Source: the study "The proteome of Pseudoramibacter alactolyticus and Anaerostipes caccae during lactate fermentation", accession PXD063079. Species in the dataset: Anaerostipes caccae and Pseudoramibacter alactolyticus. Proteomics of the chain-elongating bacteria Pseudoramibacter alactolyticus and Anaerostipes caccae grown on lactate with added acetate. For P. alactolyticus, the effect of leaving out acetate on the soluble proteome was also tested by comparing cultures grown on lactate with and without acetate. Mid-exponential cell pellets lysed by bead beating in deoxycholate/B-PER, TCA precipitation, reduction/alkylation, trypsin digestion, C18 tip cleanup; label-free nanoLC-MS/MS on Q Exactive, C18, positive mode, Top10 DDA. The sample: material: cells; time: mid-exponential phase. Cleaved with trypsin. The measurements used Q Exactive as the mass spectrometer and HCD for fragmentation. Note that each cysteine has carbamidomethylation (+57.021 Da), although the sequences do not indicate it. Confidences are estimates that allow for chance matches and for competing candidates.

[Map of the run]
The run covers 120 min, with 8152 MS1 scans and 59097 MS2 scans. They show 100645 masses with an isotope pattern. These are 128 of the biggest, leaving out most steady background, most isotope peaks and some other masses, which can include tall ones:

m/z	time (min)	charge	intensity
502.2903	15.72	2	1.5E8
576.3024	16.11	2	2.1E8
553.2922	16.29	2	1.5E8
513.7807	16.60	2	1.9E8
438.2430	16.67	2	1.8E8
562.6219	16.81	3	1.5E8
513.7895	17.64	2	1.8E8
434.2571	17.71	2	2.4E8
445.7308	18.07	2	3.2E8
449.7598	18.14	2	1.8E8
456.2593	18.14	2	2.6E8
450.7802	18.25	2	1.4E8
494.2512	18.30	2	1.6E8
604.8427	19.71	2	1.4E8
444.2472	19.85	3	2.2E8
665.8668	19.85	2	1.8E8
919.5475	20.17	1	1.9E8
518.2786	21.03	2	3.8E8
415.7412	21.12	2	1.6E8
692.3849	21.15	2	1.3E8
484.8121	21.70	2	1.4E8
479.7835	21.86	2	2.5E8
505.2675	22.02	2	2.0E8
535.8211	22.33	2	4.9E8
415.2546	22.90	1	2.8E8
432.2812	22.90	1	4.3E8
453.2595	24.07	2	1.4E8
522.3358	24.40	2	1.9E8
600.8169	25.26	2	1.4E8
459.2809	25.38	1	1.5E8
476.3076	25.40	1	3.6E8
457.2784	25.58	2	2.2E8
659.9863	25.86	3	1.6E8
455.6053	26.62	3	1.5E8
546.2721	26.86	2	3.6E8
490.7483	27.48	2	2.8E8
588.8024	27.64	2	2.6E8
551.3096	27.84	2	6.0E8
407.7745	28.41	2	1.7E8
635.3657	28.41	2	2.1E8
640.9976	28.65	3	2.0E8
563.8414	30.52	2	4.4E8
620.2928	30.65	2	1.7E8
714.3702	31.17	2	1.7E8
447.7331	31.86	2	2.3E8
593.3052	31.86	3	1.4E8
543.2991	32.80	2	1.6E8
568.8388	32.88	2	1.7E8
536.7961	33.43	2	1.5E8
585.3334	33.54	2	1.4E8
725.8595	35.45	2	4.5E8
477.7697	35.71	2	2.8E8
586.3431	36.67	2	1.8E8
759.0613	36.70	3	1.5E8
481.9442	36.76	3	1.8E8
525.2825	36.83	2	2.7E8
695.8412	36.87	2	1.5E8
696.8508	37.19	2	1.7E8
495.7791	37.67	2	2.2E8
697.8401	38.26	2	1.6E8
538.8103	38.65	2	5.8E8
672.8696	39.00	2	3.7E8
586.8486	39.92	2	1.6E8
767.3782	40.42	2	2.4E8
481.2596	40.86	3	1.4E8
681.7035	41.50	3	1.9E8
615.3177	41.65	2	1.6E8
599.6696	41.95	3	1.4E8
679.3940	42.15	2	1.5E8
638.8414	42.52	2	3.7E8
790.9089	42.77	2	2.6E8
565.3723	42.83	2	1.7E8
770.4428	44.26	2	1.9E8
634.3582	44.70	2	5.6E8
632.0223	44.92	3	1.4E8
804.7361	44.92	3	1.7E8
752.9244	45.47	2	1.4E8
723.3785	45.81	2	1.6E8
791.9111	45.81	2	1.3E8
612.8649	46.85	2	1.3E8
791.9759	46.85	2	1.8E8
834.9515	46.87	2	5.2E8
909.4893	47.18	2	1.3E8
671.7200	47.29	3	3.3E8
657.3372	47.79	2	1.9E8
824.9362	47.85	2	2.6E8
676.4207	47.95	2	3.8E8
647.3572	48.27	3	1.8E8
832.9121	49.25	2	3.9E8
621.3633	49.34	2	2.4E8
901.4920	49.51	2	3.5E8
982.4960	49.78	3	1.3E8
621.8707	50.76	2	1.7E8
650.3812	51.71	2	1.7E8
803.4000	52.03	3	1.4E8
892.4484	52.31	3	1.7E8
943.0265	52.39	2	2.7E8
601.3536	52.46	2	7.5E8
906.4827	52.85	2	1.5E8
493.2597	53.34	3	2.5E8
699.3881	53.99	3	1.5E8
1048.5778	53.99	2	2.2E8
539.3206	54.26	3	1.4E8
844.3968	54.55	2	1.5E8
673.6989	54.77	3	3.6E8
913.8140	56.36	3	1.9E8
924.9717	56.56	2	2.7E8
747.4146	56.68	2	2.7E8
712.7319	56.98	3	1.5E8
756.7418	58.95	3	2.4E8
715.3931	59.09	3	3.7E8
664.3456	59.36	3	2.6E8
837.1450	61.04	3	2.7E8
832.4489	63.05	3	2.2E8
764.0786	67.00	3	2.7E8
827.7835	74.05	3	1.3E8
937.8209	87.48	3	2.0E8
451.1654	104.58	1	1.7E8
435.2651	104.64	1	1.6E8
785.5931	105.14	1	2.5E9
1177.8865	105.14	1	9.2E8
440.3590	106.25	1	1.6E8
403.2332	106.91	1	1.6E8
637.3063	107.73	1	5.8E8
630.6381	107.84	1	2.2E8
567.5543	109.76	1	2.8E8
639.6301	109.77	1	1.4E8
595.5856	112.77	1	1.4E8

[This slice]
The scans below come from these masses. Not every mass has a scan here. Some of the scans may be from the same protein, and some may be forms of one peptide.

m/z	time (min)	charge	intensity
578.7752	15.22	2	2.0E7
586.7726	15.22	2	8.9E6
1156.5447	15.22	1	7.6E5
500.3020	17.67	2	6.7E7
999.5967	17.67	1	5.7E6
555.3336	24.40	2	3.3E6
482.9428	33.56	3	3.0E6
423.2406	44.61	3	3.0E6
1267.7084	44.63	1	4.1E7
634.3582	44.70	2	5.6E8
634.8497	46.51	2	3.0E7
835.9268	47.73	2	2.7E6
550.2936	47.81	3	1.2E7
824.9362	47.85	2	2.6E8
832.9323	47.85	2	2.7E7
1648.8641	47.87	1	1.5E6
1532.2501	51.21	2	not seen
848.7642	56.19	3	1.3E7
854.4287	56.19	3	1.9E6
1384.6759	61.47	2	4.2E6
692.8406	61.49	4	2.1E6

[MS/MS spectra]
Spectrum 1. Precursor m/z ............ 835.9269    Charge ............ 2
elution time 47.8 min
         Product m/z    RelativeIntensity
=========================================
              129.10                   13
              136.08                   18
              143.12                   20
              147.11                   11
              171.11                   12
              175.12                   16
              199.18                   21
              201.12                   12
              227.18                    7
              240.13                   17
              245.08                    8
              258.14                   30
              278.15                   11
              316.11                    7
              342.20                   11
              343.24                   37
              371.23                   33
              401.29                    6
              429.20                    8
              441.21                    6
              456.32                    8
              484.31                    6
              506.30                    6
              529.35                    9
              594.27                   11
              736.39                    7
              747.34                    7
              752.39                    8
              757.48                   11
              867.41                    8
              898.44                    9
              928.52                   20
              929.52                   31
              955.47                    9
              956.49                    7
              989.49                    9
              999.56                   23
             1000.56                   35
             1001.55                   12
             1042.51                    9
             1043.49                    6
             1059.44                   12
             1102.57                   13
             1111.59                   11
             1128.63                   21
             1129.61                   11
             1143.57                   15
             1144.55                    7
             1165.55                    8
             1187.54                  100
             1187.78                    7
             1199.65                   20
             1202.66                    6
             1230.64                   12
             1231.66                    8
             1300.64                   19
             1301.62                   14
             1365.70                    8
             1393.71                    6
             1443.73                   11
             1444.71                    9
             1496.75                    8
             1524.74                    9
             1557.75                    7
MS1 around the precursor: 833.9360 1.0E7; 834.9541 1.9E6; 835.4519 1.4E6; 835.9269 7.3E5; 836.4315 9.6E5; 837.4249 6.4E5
Putative peptide: LSGIIPEADAIQYMK with a sodium ion in place of a proton (+21.982 Da); the site is not settled
Confidence in the match: 0.90
Source protein: Pyruvate:ferredoxin oxidoreductase (nifJ, B0MBA7, Anaerostipes caccae)
Peaks accounted for:
129.10: y1-H2O
136.08: Y immonium
147.11: y1
201.12: b2
240.13: b3-H2O
258.14: b3
278.15: y2
343.24: a4
371.23: b4
441.21: y3
456.32: a5
484.31: b5
594.27: y10++
989.49: b10
1102.57: b11
1187.54: y10
1230.64: b12
1365.70: a13
1393.71: b13
1524.74: b14
1557.75: y14

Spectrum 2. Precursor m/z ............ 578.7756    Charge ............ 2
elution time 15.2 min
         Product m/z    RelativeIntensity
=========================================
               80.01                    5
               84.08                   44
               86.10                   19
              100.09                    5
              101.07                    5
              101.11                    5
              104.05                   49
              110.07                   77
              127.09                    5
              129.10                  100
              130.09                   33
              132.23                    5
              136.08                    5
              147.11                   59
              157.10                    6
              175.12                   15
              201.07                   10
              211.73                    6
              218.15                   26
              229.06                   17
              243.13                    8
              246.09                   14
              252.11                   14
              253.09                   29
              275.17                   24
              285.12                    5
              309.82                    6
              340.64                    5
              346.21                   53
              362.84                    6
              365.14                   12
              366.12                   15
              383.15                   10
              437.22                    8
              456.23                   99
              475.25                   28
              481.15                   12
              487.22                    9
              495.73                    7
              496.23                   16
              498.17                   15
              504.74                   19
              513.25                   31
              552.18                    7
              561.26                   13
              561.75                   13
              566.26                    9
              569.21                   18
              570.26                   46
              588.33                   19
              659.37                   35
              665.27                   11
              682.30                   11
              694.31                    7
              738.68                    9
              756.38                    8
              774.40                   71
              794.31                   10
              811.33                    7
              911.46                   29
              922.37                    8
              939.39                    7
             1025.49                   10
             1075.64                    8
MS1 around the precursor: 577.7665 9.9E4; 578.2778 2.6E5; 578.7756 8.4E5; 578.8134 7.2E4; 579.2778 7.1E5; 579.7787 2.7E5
Putative peptide: MNHDAIEAGAK
Confidence in the match: 0.99
Source protein: Pyruvate:ferredoxin oxidoreductase (nifJ, B0MBA7, Anaerostipes caccae)
Peaks accounted for:
84.08: K-NH3 immonium
86.10: L/I immonium
101.11: K immonium
104.05: M immonium
110.07: H immonium
129.10: y1-H2O
130.09: y1-NH3
147.11: y1
218.15: y2
229.06: b2-NH3
246.09: b2
252.11: NH internal
253.09: HD internal
275.17: y3
346.21: y4
365.14: b3-H2O
366.12: b3-NH3
383.15: b3
437.22: HDAI internal
456.23: y9++
475.25: y5
481.15: b4-NH3
498.17: b4
504.74: y10-NH3++
513.25: y10++
552.18: b5-NH3
569.21: b5
570.26: prec-NH3++
588.33: y6
659.37: y7
665.27: b6-NH3
682.30: b6
756.38: y8-H2O
774.40: y8
794.31: b7-NH3
811.33: b7
911.46: y9
922.37: b9-NH3
939.39: b9
1025.49: y10

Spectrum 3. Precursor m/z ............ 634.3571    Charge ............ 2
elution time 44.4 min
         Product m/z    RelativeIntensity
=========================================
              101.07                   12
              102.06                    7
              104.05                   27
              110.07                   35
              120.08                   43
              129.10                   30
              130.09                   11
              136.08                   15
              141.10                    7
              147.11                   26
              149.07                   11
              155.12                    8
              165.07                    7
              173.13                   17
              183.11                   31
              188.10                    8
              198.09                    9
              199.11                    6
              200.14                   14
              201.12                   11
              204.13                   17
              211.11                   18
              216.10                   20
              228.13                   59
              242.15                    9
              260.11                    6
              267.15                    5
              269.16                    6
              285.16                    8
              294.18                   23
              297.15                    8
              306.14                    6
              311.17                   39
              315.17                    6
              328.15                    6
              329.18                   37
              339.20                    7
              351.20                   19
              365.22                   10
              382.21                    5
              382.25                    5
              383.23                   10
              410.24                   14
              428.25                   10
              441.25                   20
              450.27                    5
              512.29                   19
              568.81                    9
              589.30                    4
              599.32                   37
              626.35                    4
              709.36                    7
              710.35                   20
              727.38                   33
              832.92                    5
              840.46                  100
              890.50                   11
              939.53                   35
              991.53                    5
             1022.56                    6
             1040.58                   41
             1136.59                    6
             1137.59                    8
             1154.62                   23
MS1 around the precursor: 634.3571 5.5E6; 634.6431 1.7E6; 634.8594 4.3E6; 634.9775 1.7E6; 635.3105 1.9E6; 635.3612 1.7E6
Putative peptide: INTVLQSAFFK
Confidence in the match: 0.99
Source protein: Pyruvate:ferredoxin oxidoreductase (nifJ, B0MBA7, Anaerostipes caccae)
Peaks accounted for:
101.07: Q immonium
120.08: F immonium
129.10: y1-H2O
130.09: y1-NH3
147.11: y1
173.13: TV-CO internal
183.11: TV-H2O internal
188.10: NT-CO internal
198.09: NT-H2O internal
200.14: a2
201.12: TV internal
211.11: b2-NH3
216.10: NT internal
228.13: b2
242.15: LQ internal
294.18: y2
297.15: NTV-H2O internal
306.14: SAF internal
311.17: b3-H2O
315.17: NTV internal
329.18: b3
410.24: b4-H2O
428.25: b4
441.25: y3
512.29: y4
568.81: y10-H2O++
599.32: y5
709.36: y6-H2O
710.35: y6-NH3
727.38: y6
840.46: y7
939.53: y8
1022.56: y9-H2O
1040.58: y9
1137.59: y10-NH3
1154.62: y10

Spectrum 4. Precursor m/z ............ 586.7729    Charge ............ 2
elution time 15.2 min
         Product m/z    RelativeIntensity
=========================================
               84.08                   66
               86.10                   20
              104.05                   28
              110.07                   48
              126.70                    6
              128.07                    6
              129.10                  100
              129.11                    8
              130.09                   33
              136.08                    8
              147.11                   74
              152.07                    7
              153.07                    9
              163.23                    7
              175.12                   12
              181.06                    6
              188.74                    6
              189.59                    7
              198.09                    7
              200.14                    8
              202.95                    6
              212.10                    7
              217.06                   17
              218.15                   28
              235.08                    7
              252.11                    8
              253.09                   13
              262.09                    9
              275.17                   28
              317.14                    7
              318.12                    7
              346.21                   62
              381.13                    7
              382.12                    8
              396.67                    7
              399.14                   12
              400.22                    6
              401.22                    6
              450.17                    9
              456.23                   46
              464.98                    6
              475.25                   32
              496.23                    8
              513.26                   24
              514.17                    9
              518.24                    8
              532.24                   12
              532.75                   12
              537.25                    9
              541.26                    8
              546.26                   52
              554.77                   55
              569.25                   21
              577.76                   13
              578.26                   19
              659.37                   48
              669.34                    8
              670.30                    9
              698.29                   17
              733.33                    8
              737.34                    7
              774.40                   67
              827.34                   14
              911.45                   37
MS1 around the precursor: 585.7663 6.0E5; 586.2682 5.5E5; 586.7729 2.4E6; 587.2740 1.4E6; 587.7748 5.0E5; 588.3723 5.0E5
Against scan 2, this peptide measures about 15.99 Da heavier. Shared peaks include scan 2's y3, y4, y5, y7, y8, y9, y9++ and y10++. Shifted by that mass: that scan's b2 to 262.09, b3 to 399.14, b4 to 514.17, b6 to 698.29, b7 to 827.34.
Putative peptide: M[Oxidation]NHDAIEAGAK
Confidence in the match: 0.99
Source protein: Pyruvate:ferredoxin oxidoreductase (nifJ, B0MBA7, Anaerostipes caccae)
Peaks accounted for:
84.08: K-NH3 immonium
86.10: L/I immonium
104.05: M immonium
110.07: H immonium
129.10: y1-H2O
130.09: y1-NH3
147.11: y1
198.09: b2-CH4SO
200.14: y2-H2O
218.15: y2
252.11: NH internal
253.09: HD internal
262.09: b2
275.17: y3
346.21: y4
381.13: b3-H2O
382.12: b3-NH3
399.14: b3
450.17: b4-CH4SO
456.23: y9++
475.25: y5
513.26: y10++
514.17: b4
554.77: prec-CH4SO++
577.76: prec-H2O++
578.26: prec-NH3++
659.37: y7
698.29: b6
774.40: y8
827.34: b7
911.45: y9

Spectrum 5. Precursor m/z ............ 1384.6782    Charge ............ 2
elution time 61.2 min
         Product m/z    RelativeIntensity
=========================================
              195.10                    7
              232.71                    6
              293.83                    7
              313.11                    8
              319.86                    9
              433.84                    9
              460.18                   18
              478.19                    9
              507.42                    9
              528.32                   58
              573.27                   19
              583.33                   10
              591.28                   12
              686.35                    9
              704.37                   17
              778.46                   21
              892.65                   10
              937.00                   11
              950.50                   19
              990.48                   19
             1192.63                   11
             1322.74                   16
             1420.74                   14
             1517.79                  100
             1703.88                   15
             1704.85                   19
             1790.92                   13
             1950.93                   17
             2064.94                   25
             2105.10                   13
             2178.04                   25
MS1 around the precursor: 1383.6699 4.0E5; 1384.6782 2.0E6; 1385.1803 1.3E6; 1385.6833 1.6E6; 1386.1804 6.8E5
Putative peptide: DGGTFLLNCSWPVEEIGDHLPGQVK
Confidence in the match: 0.99
Source protein: Pyruvate:ferredoxin oxidoreductase (nifJ, B0MBA7, Anaerostipes caccae)
Peaks accounted for:
313.11: b4-H2O
460.18: b5-H2O
478.19: b5
528.32: y5
573.27: b6-H2O
591.28: b6
686.35: b7-H2O
704.37: b7
778.46: y7
950.50: y9
1192.63: y11
1420.74: y13
1517.79: y14
1703.88: y15
1790.92: y16
1950.93: y17
2178.04: y19

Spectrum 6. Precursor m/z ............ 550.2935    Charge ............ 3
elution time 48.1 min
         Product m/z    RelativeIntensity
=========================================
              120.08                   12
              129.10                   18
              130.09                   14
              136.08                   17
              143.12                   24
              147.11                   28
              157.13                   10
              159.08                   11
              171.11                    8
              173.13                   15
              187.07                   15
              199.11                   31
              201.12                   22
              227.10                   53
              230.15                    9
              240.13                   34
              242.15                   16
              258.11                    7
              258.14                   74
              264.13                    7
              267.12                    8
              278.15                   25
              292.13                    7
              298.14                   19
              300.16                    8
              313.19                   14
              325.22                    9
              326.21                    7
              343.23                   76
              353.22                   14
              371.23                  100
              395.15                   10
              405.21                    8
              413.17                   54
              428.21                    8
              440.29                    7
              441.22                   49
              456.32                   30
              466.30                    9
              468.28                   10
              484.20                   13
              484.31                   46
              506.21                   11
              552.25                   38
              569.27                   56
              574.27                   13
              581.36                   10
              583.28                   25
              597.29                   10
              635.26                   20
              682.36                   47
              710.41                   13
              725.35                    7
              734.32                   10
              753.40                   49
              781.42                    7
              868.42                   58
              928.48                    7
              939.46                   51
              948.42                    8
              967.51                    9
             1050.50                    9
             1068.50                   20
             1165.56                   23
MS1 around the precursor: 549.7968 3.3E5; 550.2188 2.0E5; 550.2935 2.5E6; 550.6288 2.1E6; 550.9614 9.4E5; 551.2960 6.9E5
Compared with scan 1, this peptide measures about 21.98 Da lighter. The peaks in common include that scan's b2, b3, b4, b5, y1, y2 and y3. Shifted by that mass, divided by the ion's charge: scan 1's b10 to 967.51, y10 to 1165.56, y10++ to 583.28.
Putative peptide: LSGIIPEADAIQYMK
Confidence in the match: 0.99
Source protein: Pyruvate:ferredoxin oxidoreductase (nifJ, B0MBA7, Anaerostipes caccae)
Peaks accounted for:
129.10: y1-H2O
130.09: y1-NH3
136.08: Y immonium
143.12: GI-CO internal
147.11: y1
159.08: AD-CO internal
171.11: GI internal
173.13: a2
187.07: AD internal
199.11: PE-CO internal
201.12: b2
227.10: PE internal
230.15: a3
240.13: b3-H2O
242.15: IQ internal
258.11: ADA internal
258.14: b3
264.13: QY-CO internal
278.15: y2
292.13: QY internal
298.14: PEA internal
300.16: DAI internal
313.19: AIQ internal
343.23: a4
353.22: b4-H2O
371.23: b4
405.21: IQY internal
413.17: PEAD internal
428.21: DAIQ internal
441.22: y3
456.32: a5
466.30: b5-H2O
484.20: PEADA internal
484.31: b5
552.25: y4-NH3
569.27: y4
574.27: y10-H2O++
581.36: b6
583.28: y10++
597.29: PEADAI internal
682.36: y5
710.41: b7
753.40: y6
868.42: y7
939.46: y8
967.51: b10
1050.50: y9-H2O
1068.50: y9
1165.56: y10

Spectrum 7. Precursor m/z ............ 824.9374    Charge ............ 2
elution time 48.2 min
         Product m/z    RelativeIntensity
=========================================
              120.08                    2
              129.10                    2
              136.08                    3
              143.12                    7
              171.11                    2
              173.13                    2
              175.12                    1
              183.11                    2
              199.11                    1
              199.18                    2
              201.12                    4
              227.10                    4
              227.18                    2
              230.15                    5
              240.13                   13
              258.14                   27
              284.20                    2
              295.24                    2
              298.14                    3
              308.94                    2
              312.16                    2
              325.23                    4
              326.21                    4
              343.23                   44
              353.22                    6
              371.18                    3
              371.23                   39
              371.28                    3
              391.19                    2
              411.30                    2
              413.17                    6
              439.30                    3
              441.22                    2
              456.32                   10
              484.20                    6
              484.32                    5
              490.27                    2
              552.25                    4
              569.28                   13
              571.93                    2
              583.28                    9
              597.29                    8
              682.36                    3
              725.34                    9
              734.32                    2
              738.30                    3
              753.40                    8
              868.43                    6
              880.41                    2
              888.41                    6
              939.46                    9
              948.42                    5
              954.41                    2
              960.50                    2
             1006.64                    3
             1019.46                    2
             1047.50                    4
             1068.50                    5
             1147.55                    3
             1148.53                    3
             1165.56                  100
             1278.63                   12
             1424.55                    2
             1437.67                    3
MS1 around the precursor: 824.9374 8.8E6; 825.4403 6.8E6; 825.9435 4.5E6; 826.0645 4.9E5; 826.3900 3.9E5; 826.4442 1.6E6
Same neutral mass as scan 6, at another charge and at about the same time. Recurring here: scan 6's y4, y5, y6, y7, y8, y9, y10 and y10++.
Putative peptide: LSGIIPEADAIQYMK
Confidence in the match: 0.99
Source protein: Pyruvate:ferredoxin oxidoreductase (nifJ, B0MBA7, Anaerostipes caccae)
Peaks accounted for:
129.10: y1-H2O
136.08: Y immonium
143.12: GI-CO internal
171.11: GI internal
173.13: a2
183.11: b2-H2O
199.11: PE-CO internal
199.18: II-CO internal
201.12: b2
227.10: PE internal
227.18: II internal
230.15: a3
240.13: b3-H2O
258.14: b3
284.20: GII internal
298.14: PEA internal
343.23: a4
353.22: b4-H2O
371.23: b4
413.17: PEAD internal
441.22: y3
456.32: a5
484.20: PEADA internal
484.32: b5
552.25: y4-NH3
569.28: y4
583.28: y10++
597.29: PEADAI internal
682.36: y5
753.40: y6
868.43: y7
939.46: y8
1068.50: y9
1147.55: y10-H2O
1148.53: y10-NH3
1165.56: y10
1278.63: y11

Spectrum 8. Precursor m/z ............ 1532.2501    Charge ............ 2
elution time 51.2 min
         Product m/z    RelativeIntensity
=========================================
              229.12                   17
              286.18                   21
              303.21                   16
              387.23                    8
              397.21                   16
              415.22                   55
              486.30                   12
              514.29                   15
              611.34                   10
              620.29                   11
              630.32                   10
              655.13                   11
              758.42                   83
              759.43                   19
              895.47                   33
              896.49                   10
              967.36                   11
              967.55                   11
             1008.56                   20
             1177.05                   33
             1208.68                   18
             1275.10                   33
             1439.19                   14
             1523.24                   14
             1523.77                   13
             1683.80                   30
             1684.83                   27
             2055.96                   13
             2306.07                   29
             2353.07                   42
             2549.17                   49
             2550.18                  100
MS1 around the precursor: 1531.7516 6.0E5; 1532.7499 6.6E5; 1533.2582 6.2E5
Putative peptide: SVVEVPVPAEWADCGEESLLHPVSGDRK picked at isotope +1
Confidence in the match: 0.90
Source protein: Pyruvate:ferredoxin oxidoreductase (nifJ, B0MBA7, Anaerostipes caccae)
Peaks accounted for:
229.12: VE internal
286.18: b3
303.21: y2
387.23: a4
397.21: b4-H2O
415.22: b4
486.30: a5
514.29: b5
611.34: b6
758.42: y7
895.47: y8
1008.56: y9
1177.05: y21++
1208.68: y11
1275.10: y23++
1523.24: prec-NH3++
1523.77: y14
1683.80: y15
2055.96: y18
2353.07: y21
2549.17: y23
2550.18: y23 M+1

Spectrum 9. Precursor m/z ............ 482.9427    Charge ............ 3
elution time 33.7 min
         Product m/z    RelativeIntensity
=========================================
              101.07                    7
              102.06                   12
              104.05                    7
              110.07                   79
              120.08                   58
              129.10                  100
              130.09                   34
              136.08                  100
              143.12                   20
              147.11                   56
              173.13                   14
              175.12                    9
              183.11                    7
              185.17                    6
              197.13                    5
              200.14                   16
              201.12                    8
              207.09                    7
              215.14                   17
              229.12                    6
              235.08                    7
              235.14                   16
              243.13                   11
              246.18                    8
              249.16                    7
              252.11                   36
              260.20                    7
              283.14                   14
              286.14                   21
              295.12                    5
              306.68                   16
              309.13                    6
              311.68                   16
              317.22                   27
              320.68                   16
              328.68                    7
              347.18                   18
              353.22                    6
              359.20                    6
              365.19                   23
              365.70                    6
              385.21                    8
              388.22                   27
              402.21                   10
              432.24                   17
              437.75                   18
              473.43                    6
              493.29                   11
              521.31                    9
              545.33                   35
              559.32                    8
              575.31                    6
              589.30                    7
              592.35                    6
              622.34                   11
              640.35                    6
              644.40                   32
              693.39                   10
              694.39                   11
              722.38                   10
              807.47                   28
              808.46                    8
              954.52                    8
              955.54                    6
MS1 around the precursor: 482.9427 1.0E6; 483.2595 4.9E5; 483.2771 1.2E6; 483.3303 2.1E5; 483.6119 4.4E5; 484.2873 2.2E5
Putative peptide: HNIKFYVIDGIK
Confidence in the match: 0.99
Source protein: Pyruvate:ferredoxin oxidoreductase (nifJ, B0MBA7, Anaerostipes caccae)
Peaks accounted for:
110.07: H immonium
120.08: F immonium
129.10: y1-H2O
130.09: y1-NH3
136.08: Y immonium
147.11: y1
201.12: ID-CO internal
229.12: ID internal
235.08: b2-NH3
252.11: b2
260.20: y2
286.14: IDG internal
311.68: b5-H2O++
317.22: y3
320.68: b5++
347.18: b3-H2O
365.19: b3
385.21: VIDG internal
402.21: b6++
432.24: y4
493.29: b4
545.33: y5
622.34: b5-H2O
640.35: b5
644.40: y6
807.47: y7
954.52: y8

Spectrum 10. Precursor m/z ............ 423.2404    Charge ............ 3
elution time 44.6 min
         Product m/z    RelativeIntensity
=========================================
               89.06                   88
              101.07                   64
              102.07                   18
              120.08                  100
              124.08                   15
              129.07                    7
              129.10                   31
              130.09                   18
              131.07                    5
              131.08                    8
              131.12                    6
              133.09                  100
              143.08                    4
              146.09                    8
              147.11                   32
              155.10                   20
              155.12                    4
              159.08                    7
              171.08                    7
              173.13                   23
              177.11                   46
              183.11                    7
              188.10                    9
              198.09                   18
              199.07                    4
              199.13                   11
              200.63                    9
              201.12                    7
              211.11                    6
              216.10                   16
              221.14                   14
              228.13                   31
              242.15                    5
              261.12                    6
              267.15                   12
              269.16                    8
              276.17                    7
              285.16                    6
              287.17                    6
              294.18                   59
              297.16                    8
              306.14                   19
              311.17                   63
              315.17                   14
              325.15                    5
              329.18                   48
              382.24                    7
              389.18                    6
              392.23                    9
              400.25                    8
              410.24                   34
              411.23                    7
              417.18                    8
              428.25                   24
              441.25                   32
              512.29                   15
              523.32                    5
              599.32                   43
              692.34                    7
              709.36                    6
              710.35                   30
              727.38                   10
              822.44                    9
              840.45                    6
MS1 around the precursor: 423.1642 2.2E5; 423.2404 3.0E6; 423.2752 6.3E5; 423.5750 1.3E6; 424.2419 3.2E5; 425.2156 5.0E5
Same neutral mass as scan 3, at another charge and at about the same time. Shared peaks include scan 3's b3, b4, y1, y2, y3, y4, y5 and y6.
Putative peptide: INTVLQSAFFK
Confidence in the match: 0.99
Source protein: Pyruvate:ferredoxin oxidoreductase (nifJ, B0MBA7, Anaerostipes caccae)
Peaks accounted for:
101.07: Q immonium
120.08: F immonium
129.10: y1-H2O
130.09: y1-NH3
131.08: SA-CO internal
147.11: y1
159.08: SA internal
173.13: TV-CO internal
183.11: TV-H2O internal
188.10: NT-CO internal
198.09: NT-H2O internal
201.12: TV internal
211.11: b2-NH3
216.10: NT internal
228.13: b2
242.15: LQ internal
276.17: y2-H2O
294.18: y2
297.16: NTV-H2O internal
306.14: SAF internal
311.17: b3-H2O
315.17: NTV internal
329.18: b3
400.25: a4
410.24: b4-H2O
428.25: b4
441.25: y3
512.29: y4
523.32: b5-H2O
599.32: y5
709.36: y6-H2O
710.35: y6-NH3
727.38: y6
822.44: y7-H2O

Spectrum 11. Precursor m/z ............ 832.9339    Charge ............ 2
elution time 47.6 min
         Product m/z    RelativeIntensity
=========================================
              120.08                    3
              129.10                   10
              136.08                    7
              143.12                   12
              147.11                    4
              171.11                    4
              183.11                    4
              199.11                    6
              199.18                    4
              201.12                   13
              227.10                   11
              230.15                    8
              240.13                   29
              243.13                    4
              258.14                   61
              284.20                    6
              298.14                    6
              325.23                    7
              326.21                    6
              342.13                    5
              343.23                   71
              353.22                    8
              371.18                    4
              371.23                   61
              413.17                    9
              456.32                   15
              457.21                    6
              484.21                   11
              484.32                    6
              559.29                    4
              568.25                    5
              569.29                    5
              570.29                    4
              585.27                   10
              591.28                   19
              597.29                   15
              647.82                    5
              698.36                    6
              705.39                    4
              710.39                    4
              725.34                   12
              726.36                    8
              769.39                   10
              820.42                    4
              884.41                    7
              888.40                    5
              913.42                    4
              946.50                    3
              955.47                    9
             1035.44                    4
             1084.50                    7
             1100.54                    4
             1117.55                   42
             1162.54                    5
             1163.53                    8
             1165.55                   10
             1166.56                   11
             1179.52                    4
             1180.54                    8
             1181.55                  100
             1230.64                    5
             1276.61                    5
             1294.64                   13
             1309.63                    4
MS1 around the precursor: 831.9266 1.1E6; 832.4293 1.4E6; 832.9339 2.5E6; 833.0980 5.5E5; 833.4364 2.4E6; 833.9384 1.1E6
Relative to scan 7, this peptide measures about 15.99 Da heavier. Recurring here: that scan's b2, b3, b4 and b5. Moved by the same mass: that scan's y3 to 457.21, y4 to 585.27, y5 to 698.36, y6 to 769.39, y7 to 884.41.
Putative peptide: LSGIIPEADAIQYM[Oxidation]K
Confidence in the match: 0.99
Source protein: Pyruvate:ferredoxin oxidoreductase (nifJ, B0MBA7, Anaerostipes caccae)
Peaks accounted for:
129.10: y1-H2O
136.08: Y immonium
143.12: GI-CO internal
147.11: y1
171.11: GI internal
183.11: b2-H2O
199.11: PE-CO internal
201.12: b2
227.10: PE internal
230.15: a3
240.13: b3-H2O
258.14: b3
284.20: GII internal
298.14: PEA internal
343.23: a4
353.22: b4-H2O
371.23: b4
413.17: PEAD internal
456.32: a5
457.21: y3
484.21: PEADA internal
484.32: b5
568.25: y4-NH3
585.27: y4
591.28: y10++
597.29: PEADAI internal
647.82: y11++
698.36: y5
705.39: y6-CH4SO
769.39: y6
820.42: y7-CH4SO
884.41: y7
955.47: y8
1084.50: y9
1117.55: y10-CH4SO
1163.53: y10-H2O
1181.55: y10
1230.64: y11-CH4SO
1276.61: y11-H2O
1294.64: y11

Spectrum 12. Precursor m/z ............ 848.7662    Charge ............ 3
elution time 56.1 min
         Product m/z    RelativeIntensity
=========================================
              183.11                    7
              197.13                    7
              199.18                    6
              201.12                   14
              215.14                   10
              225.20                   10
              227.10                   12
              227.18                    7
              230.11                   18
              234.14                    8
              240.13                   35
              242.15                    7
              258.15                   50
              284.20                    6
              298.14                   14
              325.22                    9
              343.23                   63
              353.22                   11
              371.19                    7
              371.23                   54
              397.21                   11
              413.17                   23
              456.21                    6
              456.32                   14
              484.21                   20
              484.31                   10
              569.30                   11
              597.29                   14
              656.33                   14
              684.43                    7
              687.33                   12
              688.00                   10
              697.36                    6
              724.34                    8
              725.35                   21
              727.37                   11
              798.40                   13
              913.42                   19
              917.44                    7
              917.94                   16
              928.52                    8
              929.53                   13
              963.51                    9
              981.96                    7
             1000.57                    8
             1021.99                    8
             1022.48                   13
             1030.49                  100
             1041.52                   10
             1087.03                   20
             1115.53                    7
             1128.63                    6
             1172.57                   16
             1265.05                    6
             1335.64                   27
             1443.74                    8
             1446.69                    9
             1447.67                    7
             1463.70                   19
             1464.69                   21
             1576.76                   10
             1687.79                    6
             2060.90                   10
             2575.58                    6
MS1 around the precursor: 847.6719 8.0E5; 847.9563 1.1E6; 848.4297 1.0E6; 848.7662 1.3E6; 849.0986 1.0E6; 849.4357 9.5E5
Putative peptide: LSGIIPEADAIQYMKDAATASYSK picked at isotope +1
Confidence in the match: 0.99
Source protein: Pyruvate:ferredoxin oxidoreductase (nifJ, B0MBA7, Anaerostipes caccae)
Peaks accounted for:
183.11: b2-H2O
199.18: II-CO internal
201.12: b2
227.10: PE internal
227.18: II internal
234.14: y2
240.13: b3-H2O
242.15: IQ internal
258.15: b3
284.20: GII internal
298.14: PEA internal
343.23: a4
353.22: b4-H2O
371.23: b4
397.21: y3
413.17: PEAD internal
456.32: a5
484.21: PEADA internal
484.31: b5
597.29: PEADAI internal
656.33: y6
727.37: y7
798.40: y8
913.42: y9
917.44: y17++
917.94: y17++ M+1
981.96: y18++
1021.99: b20-NH3++
1030.49: y19++
1041.52: y10
1087.03: y20++
1172.57: y11
1335.64: y12
1463.70: y13
1576.76: y14

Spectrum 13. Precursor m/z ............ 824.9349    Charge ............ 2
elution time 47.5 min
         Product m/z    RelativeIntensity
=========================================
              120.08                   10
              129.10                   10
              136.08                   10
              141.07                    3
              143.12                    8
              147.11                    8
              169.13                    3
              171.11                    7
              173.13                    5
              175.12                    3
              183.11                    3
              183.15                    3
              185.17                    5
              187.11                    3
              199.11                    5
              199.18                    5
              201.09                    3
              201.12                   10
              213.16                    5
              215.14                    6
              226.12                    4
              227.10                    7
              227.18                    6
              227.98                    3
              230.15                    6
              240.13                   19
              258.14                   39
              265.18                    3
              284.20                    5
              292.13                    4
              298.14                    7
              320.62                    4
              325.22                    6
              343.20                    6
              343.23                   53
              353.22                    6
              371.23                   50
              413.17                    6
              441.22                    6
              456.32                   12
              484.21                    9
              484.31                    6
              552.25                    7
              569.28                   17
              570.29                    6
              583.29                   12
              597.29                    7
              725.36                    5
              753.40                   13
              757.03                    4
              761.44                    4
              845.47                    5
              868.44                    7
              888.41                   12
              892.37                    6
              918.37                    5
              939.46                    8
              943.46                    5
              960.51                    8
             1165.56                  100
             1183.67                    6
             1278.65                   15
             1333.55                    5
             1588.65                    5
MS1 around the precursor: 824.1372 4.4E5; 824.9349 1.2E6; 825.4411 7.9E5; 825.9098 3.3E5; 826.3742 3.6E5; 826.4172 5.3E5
Same neutral mass as scan 6, at another charge. Recurring here: scan 6's y1, y3, y4, y6, y7, y8, y10 and y10++.
Putative peptide: LSGIIPEADAIQYMK
Confidence in the match: 0.99
Source protein: Pyruvate:ferredoxin oxidoreductase (nifJ, B0MBA7, Anaerostipes caccae)
Peaks accounted for:
129.10: y1-H2O
136.08: Y immonium
143.12: GI-CO internal
147.11: y1
171.11: GI internal
173.13: a2
183.11: b2-H2O
199.11: PE-CO internal
199.18: II-CO internal
201.09: EA internal
201.12: b2
227.10: PE internal
227.18: II internal
230.15: a3
240.13: b3-H2O
258.14: b3
284.20: GII internal
292.13: QY internal
298.14: PEA internal
343.23: a4
353.22: b4-H2O
371.23: b4
413.17: PEAD internal
441.22: y3
456.32: a5
484.21: PEADA internal
484.31: b5
552.25: y4-NH3
569.28: y4
583.29: y10++
597.29: PEADAI internal
753.40: y6
868.44: y7
939.46: y8
1165.56: y10
1278.65: y11

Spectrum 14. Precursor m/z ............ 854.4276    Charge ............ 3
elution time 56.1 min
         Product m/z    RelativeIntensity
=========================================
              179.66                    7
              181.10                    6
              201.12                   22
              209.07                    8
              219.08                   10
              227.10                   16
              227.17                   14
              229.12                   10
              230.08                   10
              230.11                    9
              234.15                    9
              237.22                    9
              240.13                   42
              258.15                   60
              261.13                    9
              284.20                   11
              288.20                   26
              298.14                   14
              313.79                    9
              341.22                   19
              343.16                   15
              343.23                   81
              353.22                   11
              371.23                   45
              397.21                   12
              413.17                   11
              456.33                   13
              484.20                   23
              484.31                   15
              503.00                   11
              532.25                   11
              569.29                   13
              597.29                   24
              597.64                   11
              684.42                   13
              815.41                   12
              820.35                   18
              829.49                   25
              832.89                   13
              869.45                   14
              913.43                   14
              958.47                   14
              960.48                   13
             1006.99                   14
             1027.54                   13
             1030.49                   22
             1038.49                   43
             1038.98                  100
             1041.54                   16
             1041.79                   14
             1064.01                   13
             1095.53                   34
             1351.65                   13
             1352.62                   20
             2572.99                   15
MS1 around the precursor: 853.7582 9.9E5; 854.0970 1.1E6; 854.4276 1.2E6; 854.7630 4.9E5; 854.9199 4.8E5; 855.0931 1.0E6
Putative peptide: LSGIIPEADAIQ[Deamidated]YM[Oxidation]KDAATASYSK picked at isotope +1
Confidence in the match: 0.55
Competing matches: LSGIIPEADAIQYM[Oxidation]KDAATASYSK picked at isotope +2 [0.30]
The 1 Da shift has two readings: isotope or deamidation.
Source protein: Pyruvate:ferredoxin oxidoreductase (nifJ, B0MBA7, Anaerostipes caccae)
Peaks accounted for, assuming the first:
201.12: b2
227.10: PE internal
227.17: II internal
234.15: y2
240.13: b3-H2O
258.15: b3
284.20: GII internal
298.14: PEA internal
343.23: a4
353.22: b4-H2O
371.23: b4
397.21: y3
413.17: PEAD internal
484.20: PEADA internal
484.31: b5
597.29: PEADAI internal
815.41: b15-H2O++
832.89: y15++
913.43: y9
1030.49: b20-NH3++
1038.98: y19++
1041.54: y10
1095.53: y20++

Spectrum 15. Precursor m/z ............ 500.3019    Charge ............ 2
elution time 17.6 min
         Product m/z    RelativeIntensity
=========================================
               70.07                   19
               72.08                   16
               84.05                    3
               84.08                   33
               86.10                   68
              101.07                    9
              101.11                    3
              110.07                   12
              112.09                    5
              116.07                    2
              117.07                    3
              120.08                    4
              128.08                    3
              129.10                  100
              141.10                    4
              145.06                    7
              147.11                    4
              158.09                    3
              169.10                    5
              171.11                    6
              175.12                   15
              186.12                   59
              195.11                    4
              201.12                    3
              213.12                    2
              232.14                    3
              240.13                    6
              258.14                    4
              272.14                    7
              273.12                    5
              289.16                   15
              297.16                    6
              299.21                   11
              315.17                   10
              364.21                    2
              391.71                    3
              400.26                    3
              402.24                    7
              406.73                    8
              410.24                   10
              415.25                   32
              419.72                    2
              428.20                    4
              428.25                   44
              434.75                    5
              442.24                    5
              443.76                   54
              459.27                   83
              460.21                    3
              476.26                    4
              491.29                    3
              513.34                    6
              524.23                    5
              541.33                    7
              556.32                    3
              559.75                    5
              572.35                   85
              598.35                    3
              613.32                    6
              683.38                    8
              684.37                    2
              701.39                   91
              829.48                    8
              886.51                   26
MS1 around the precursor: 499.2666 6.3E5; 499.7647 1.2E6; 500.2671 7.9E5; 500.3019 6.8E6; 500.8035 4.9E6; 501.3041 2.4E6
Putative peptide: IGKEIGLGGR
Confidence in the match: 0.99
Source protein: Pyruvate:ferredoxin oxidoreductase (nifJ, B0MBA7, Anaerostipes caccae)
Peaks accounted for:
84.05: E-H2O immonium
84.08: K-NH3 immonium
86.10: L/I immonium
101.11: K immonium
112.09: R-NH3 immonium
158.09: y1-NH3
171.11: b2
175.12: y1
186.12: GK internal
232.14: y2
240.13: KE-H2O internal
258.14: KE internal
272.14: y3-NH3
289.16: y3
297.16: GKE-H2O internal
299.21: b3
315.17: GKE internal
400.26: a4
402.24: y4
406.73: y8-NH3++
410.24: b4-H2O
415.25: y8++
428.25: b4
434.75: y9-H2O++
442.24: y5-NH3
443.76: y9++
459.27: y5
491.29: prec-H2O++
513.34: a5
541.33: b5
572.35: y6
598.35: b6
683.38: y7-H2O
684.37: y7-NH3
701.39: y7
886.51: y9

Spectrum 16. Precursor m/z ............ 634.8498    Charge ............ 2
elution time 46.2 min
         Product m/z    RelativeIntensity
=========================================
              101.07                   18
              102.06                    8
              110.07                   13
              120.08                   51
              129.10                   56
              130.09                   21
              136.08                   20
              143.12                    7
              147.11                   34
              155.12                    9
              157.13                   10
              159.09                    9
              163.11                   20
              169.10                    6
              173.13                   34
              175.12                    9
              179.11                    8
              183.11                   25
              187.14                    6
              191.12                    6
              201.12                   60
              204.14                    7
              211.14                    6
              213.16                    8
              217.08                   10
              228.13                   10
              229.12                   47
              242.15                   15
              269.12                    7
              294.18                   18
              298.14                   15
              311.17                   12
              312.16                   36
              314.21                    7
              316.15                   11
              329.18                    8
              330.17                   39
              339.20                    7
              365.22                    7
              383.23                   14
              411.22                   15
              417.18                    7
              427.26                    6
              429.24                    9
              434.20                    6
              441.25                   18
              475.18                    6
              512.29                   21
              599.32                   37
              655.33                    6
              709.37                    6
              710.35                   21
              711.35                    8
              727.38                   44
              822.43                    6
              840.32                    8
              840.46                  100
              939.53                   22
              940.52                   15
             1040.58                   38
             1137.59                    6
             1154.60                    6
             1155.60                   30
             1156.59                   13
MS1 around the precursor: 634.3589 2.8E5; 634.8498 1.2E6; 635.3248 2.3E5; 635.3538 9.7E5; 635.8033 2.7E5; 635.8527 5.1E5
Relative to scan 3, the neutral mass is about 0.99 Da heavier. Shared peaks include that scan's y2, y3, y4, y5, y6, y7, y8 and y9. Moved by the same mass: that scan's b2 to 229.12, b3 to 330.17, b4 to 429.24, y10 to 1155.60.
Putative peptide: IN[Deamidated]TVLQSAFFK
Confidence in the match: 0.99
Source protein: Pyruvate:ferredoxin oxidoreductase (nifJ, B0MBA7, Anaerostipes caccae)
Peaks accounted for:
101.07: Q immonium
120.08: F immonium
129.10: y1-H2O
130.09: y1-NH3
147.11: y1
201.12: a2
213.16: VL internal
217.08: N[Deamidated]T internal
229.12: b2
242.15: LQ internal
294.18: y2
298.14: N[Deamidated]TV-H2O internal
311.17: LQS-H2O internal
312.16: b3-H2O
314.21: TVL internal
316.15: N[Deamidated]TV internal
329.18: LQS internal
330.17: b3
411.22: b4-H2O
429.24: b4
434.20: QSAF internal
441.25: y3
512.29: y4
599.32: y5
709.37: y6-H2O
710.35: y6-NH3
727.38: y6
840.46: y7
939.53: y8
1040.58: y9
1137.59: y10-H2O
1155.60: y10

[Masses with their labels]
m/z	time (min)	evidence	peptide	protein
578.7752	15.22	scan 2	MNHDAIEAGAK	nifJ
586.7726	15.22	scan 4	M[Oxidation]NHDAIEAGAK	nifJ
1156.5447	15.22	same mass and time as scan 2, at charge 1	MNHDAIEAGAK	nifJ
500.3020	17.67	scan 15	IGKEIGLGGR	nifJ
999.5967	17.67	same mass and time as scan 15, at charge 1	IGKEIGLGGR	nifJ
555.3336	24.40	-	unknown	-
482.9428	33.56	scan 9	HNIKFYVIDGIK	nifJ
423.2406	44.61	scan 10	INTVLQSAFFK	nifJ
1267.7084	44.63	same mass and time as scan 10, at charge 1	INTVLQSAFFK	nifJ
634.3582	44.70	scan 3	INTVLQSAFFK	nifJ
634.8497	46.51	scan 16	IN[Deamidated]TVLQSAFFK	nifJ
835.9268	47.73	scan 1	LSGIIPEADAIQYMK, carrying a sodium ion in place of a proton (+21.982 Da) at an undetermined site	nifJ
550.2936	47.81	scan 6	LSGIIPEADAIQYMK	nifJ
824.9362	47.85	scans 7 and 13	LSGIIPEADAIQYMK	nifJ
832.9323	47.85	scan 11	LSGIIPEADAIQYM[Oxidation]K	nifJ
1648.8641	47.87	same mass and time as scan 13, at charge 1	LSGIIPEADAIQYMK	nifJ
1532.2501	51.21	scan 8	SVVEVPVPAEWADCGEESLLHPVSGDRK picked at isotope +1	nifJ
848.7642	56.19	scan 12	LSGIIPEADAIQYMKDAATASYSK picked at isotope +1	nifJ
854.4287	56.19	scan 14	LSGIIPEADAIQ[Deamidated]YM[Oxidation]KDAATASYSK picked at isotope +1 (uncertain)	nifJ
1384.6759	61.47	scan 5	DGGTFLLNCSWPVEEIGDHLPGQVK	nifJ
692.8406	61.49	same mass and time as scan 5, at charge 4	DGGTFLLNCSWPVEEIGDHLPGQVK	nifJ

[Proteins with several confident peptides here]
- Scans 1, 2, 3, 4, 5, 6, 7, 8, 9, 10, 11, 12, 13, 14, 15 and 16: 8 peptides of Pyruvate:ferredoxin oxidoreductase (nifJ, B0MBA7, Anaerostipes caccae). These scans cover residues 502-526, 532-588 and 596-634 of its 1174 residues.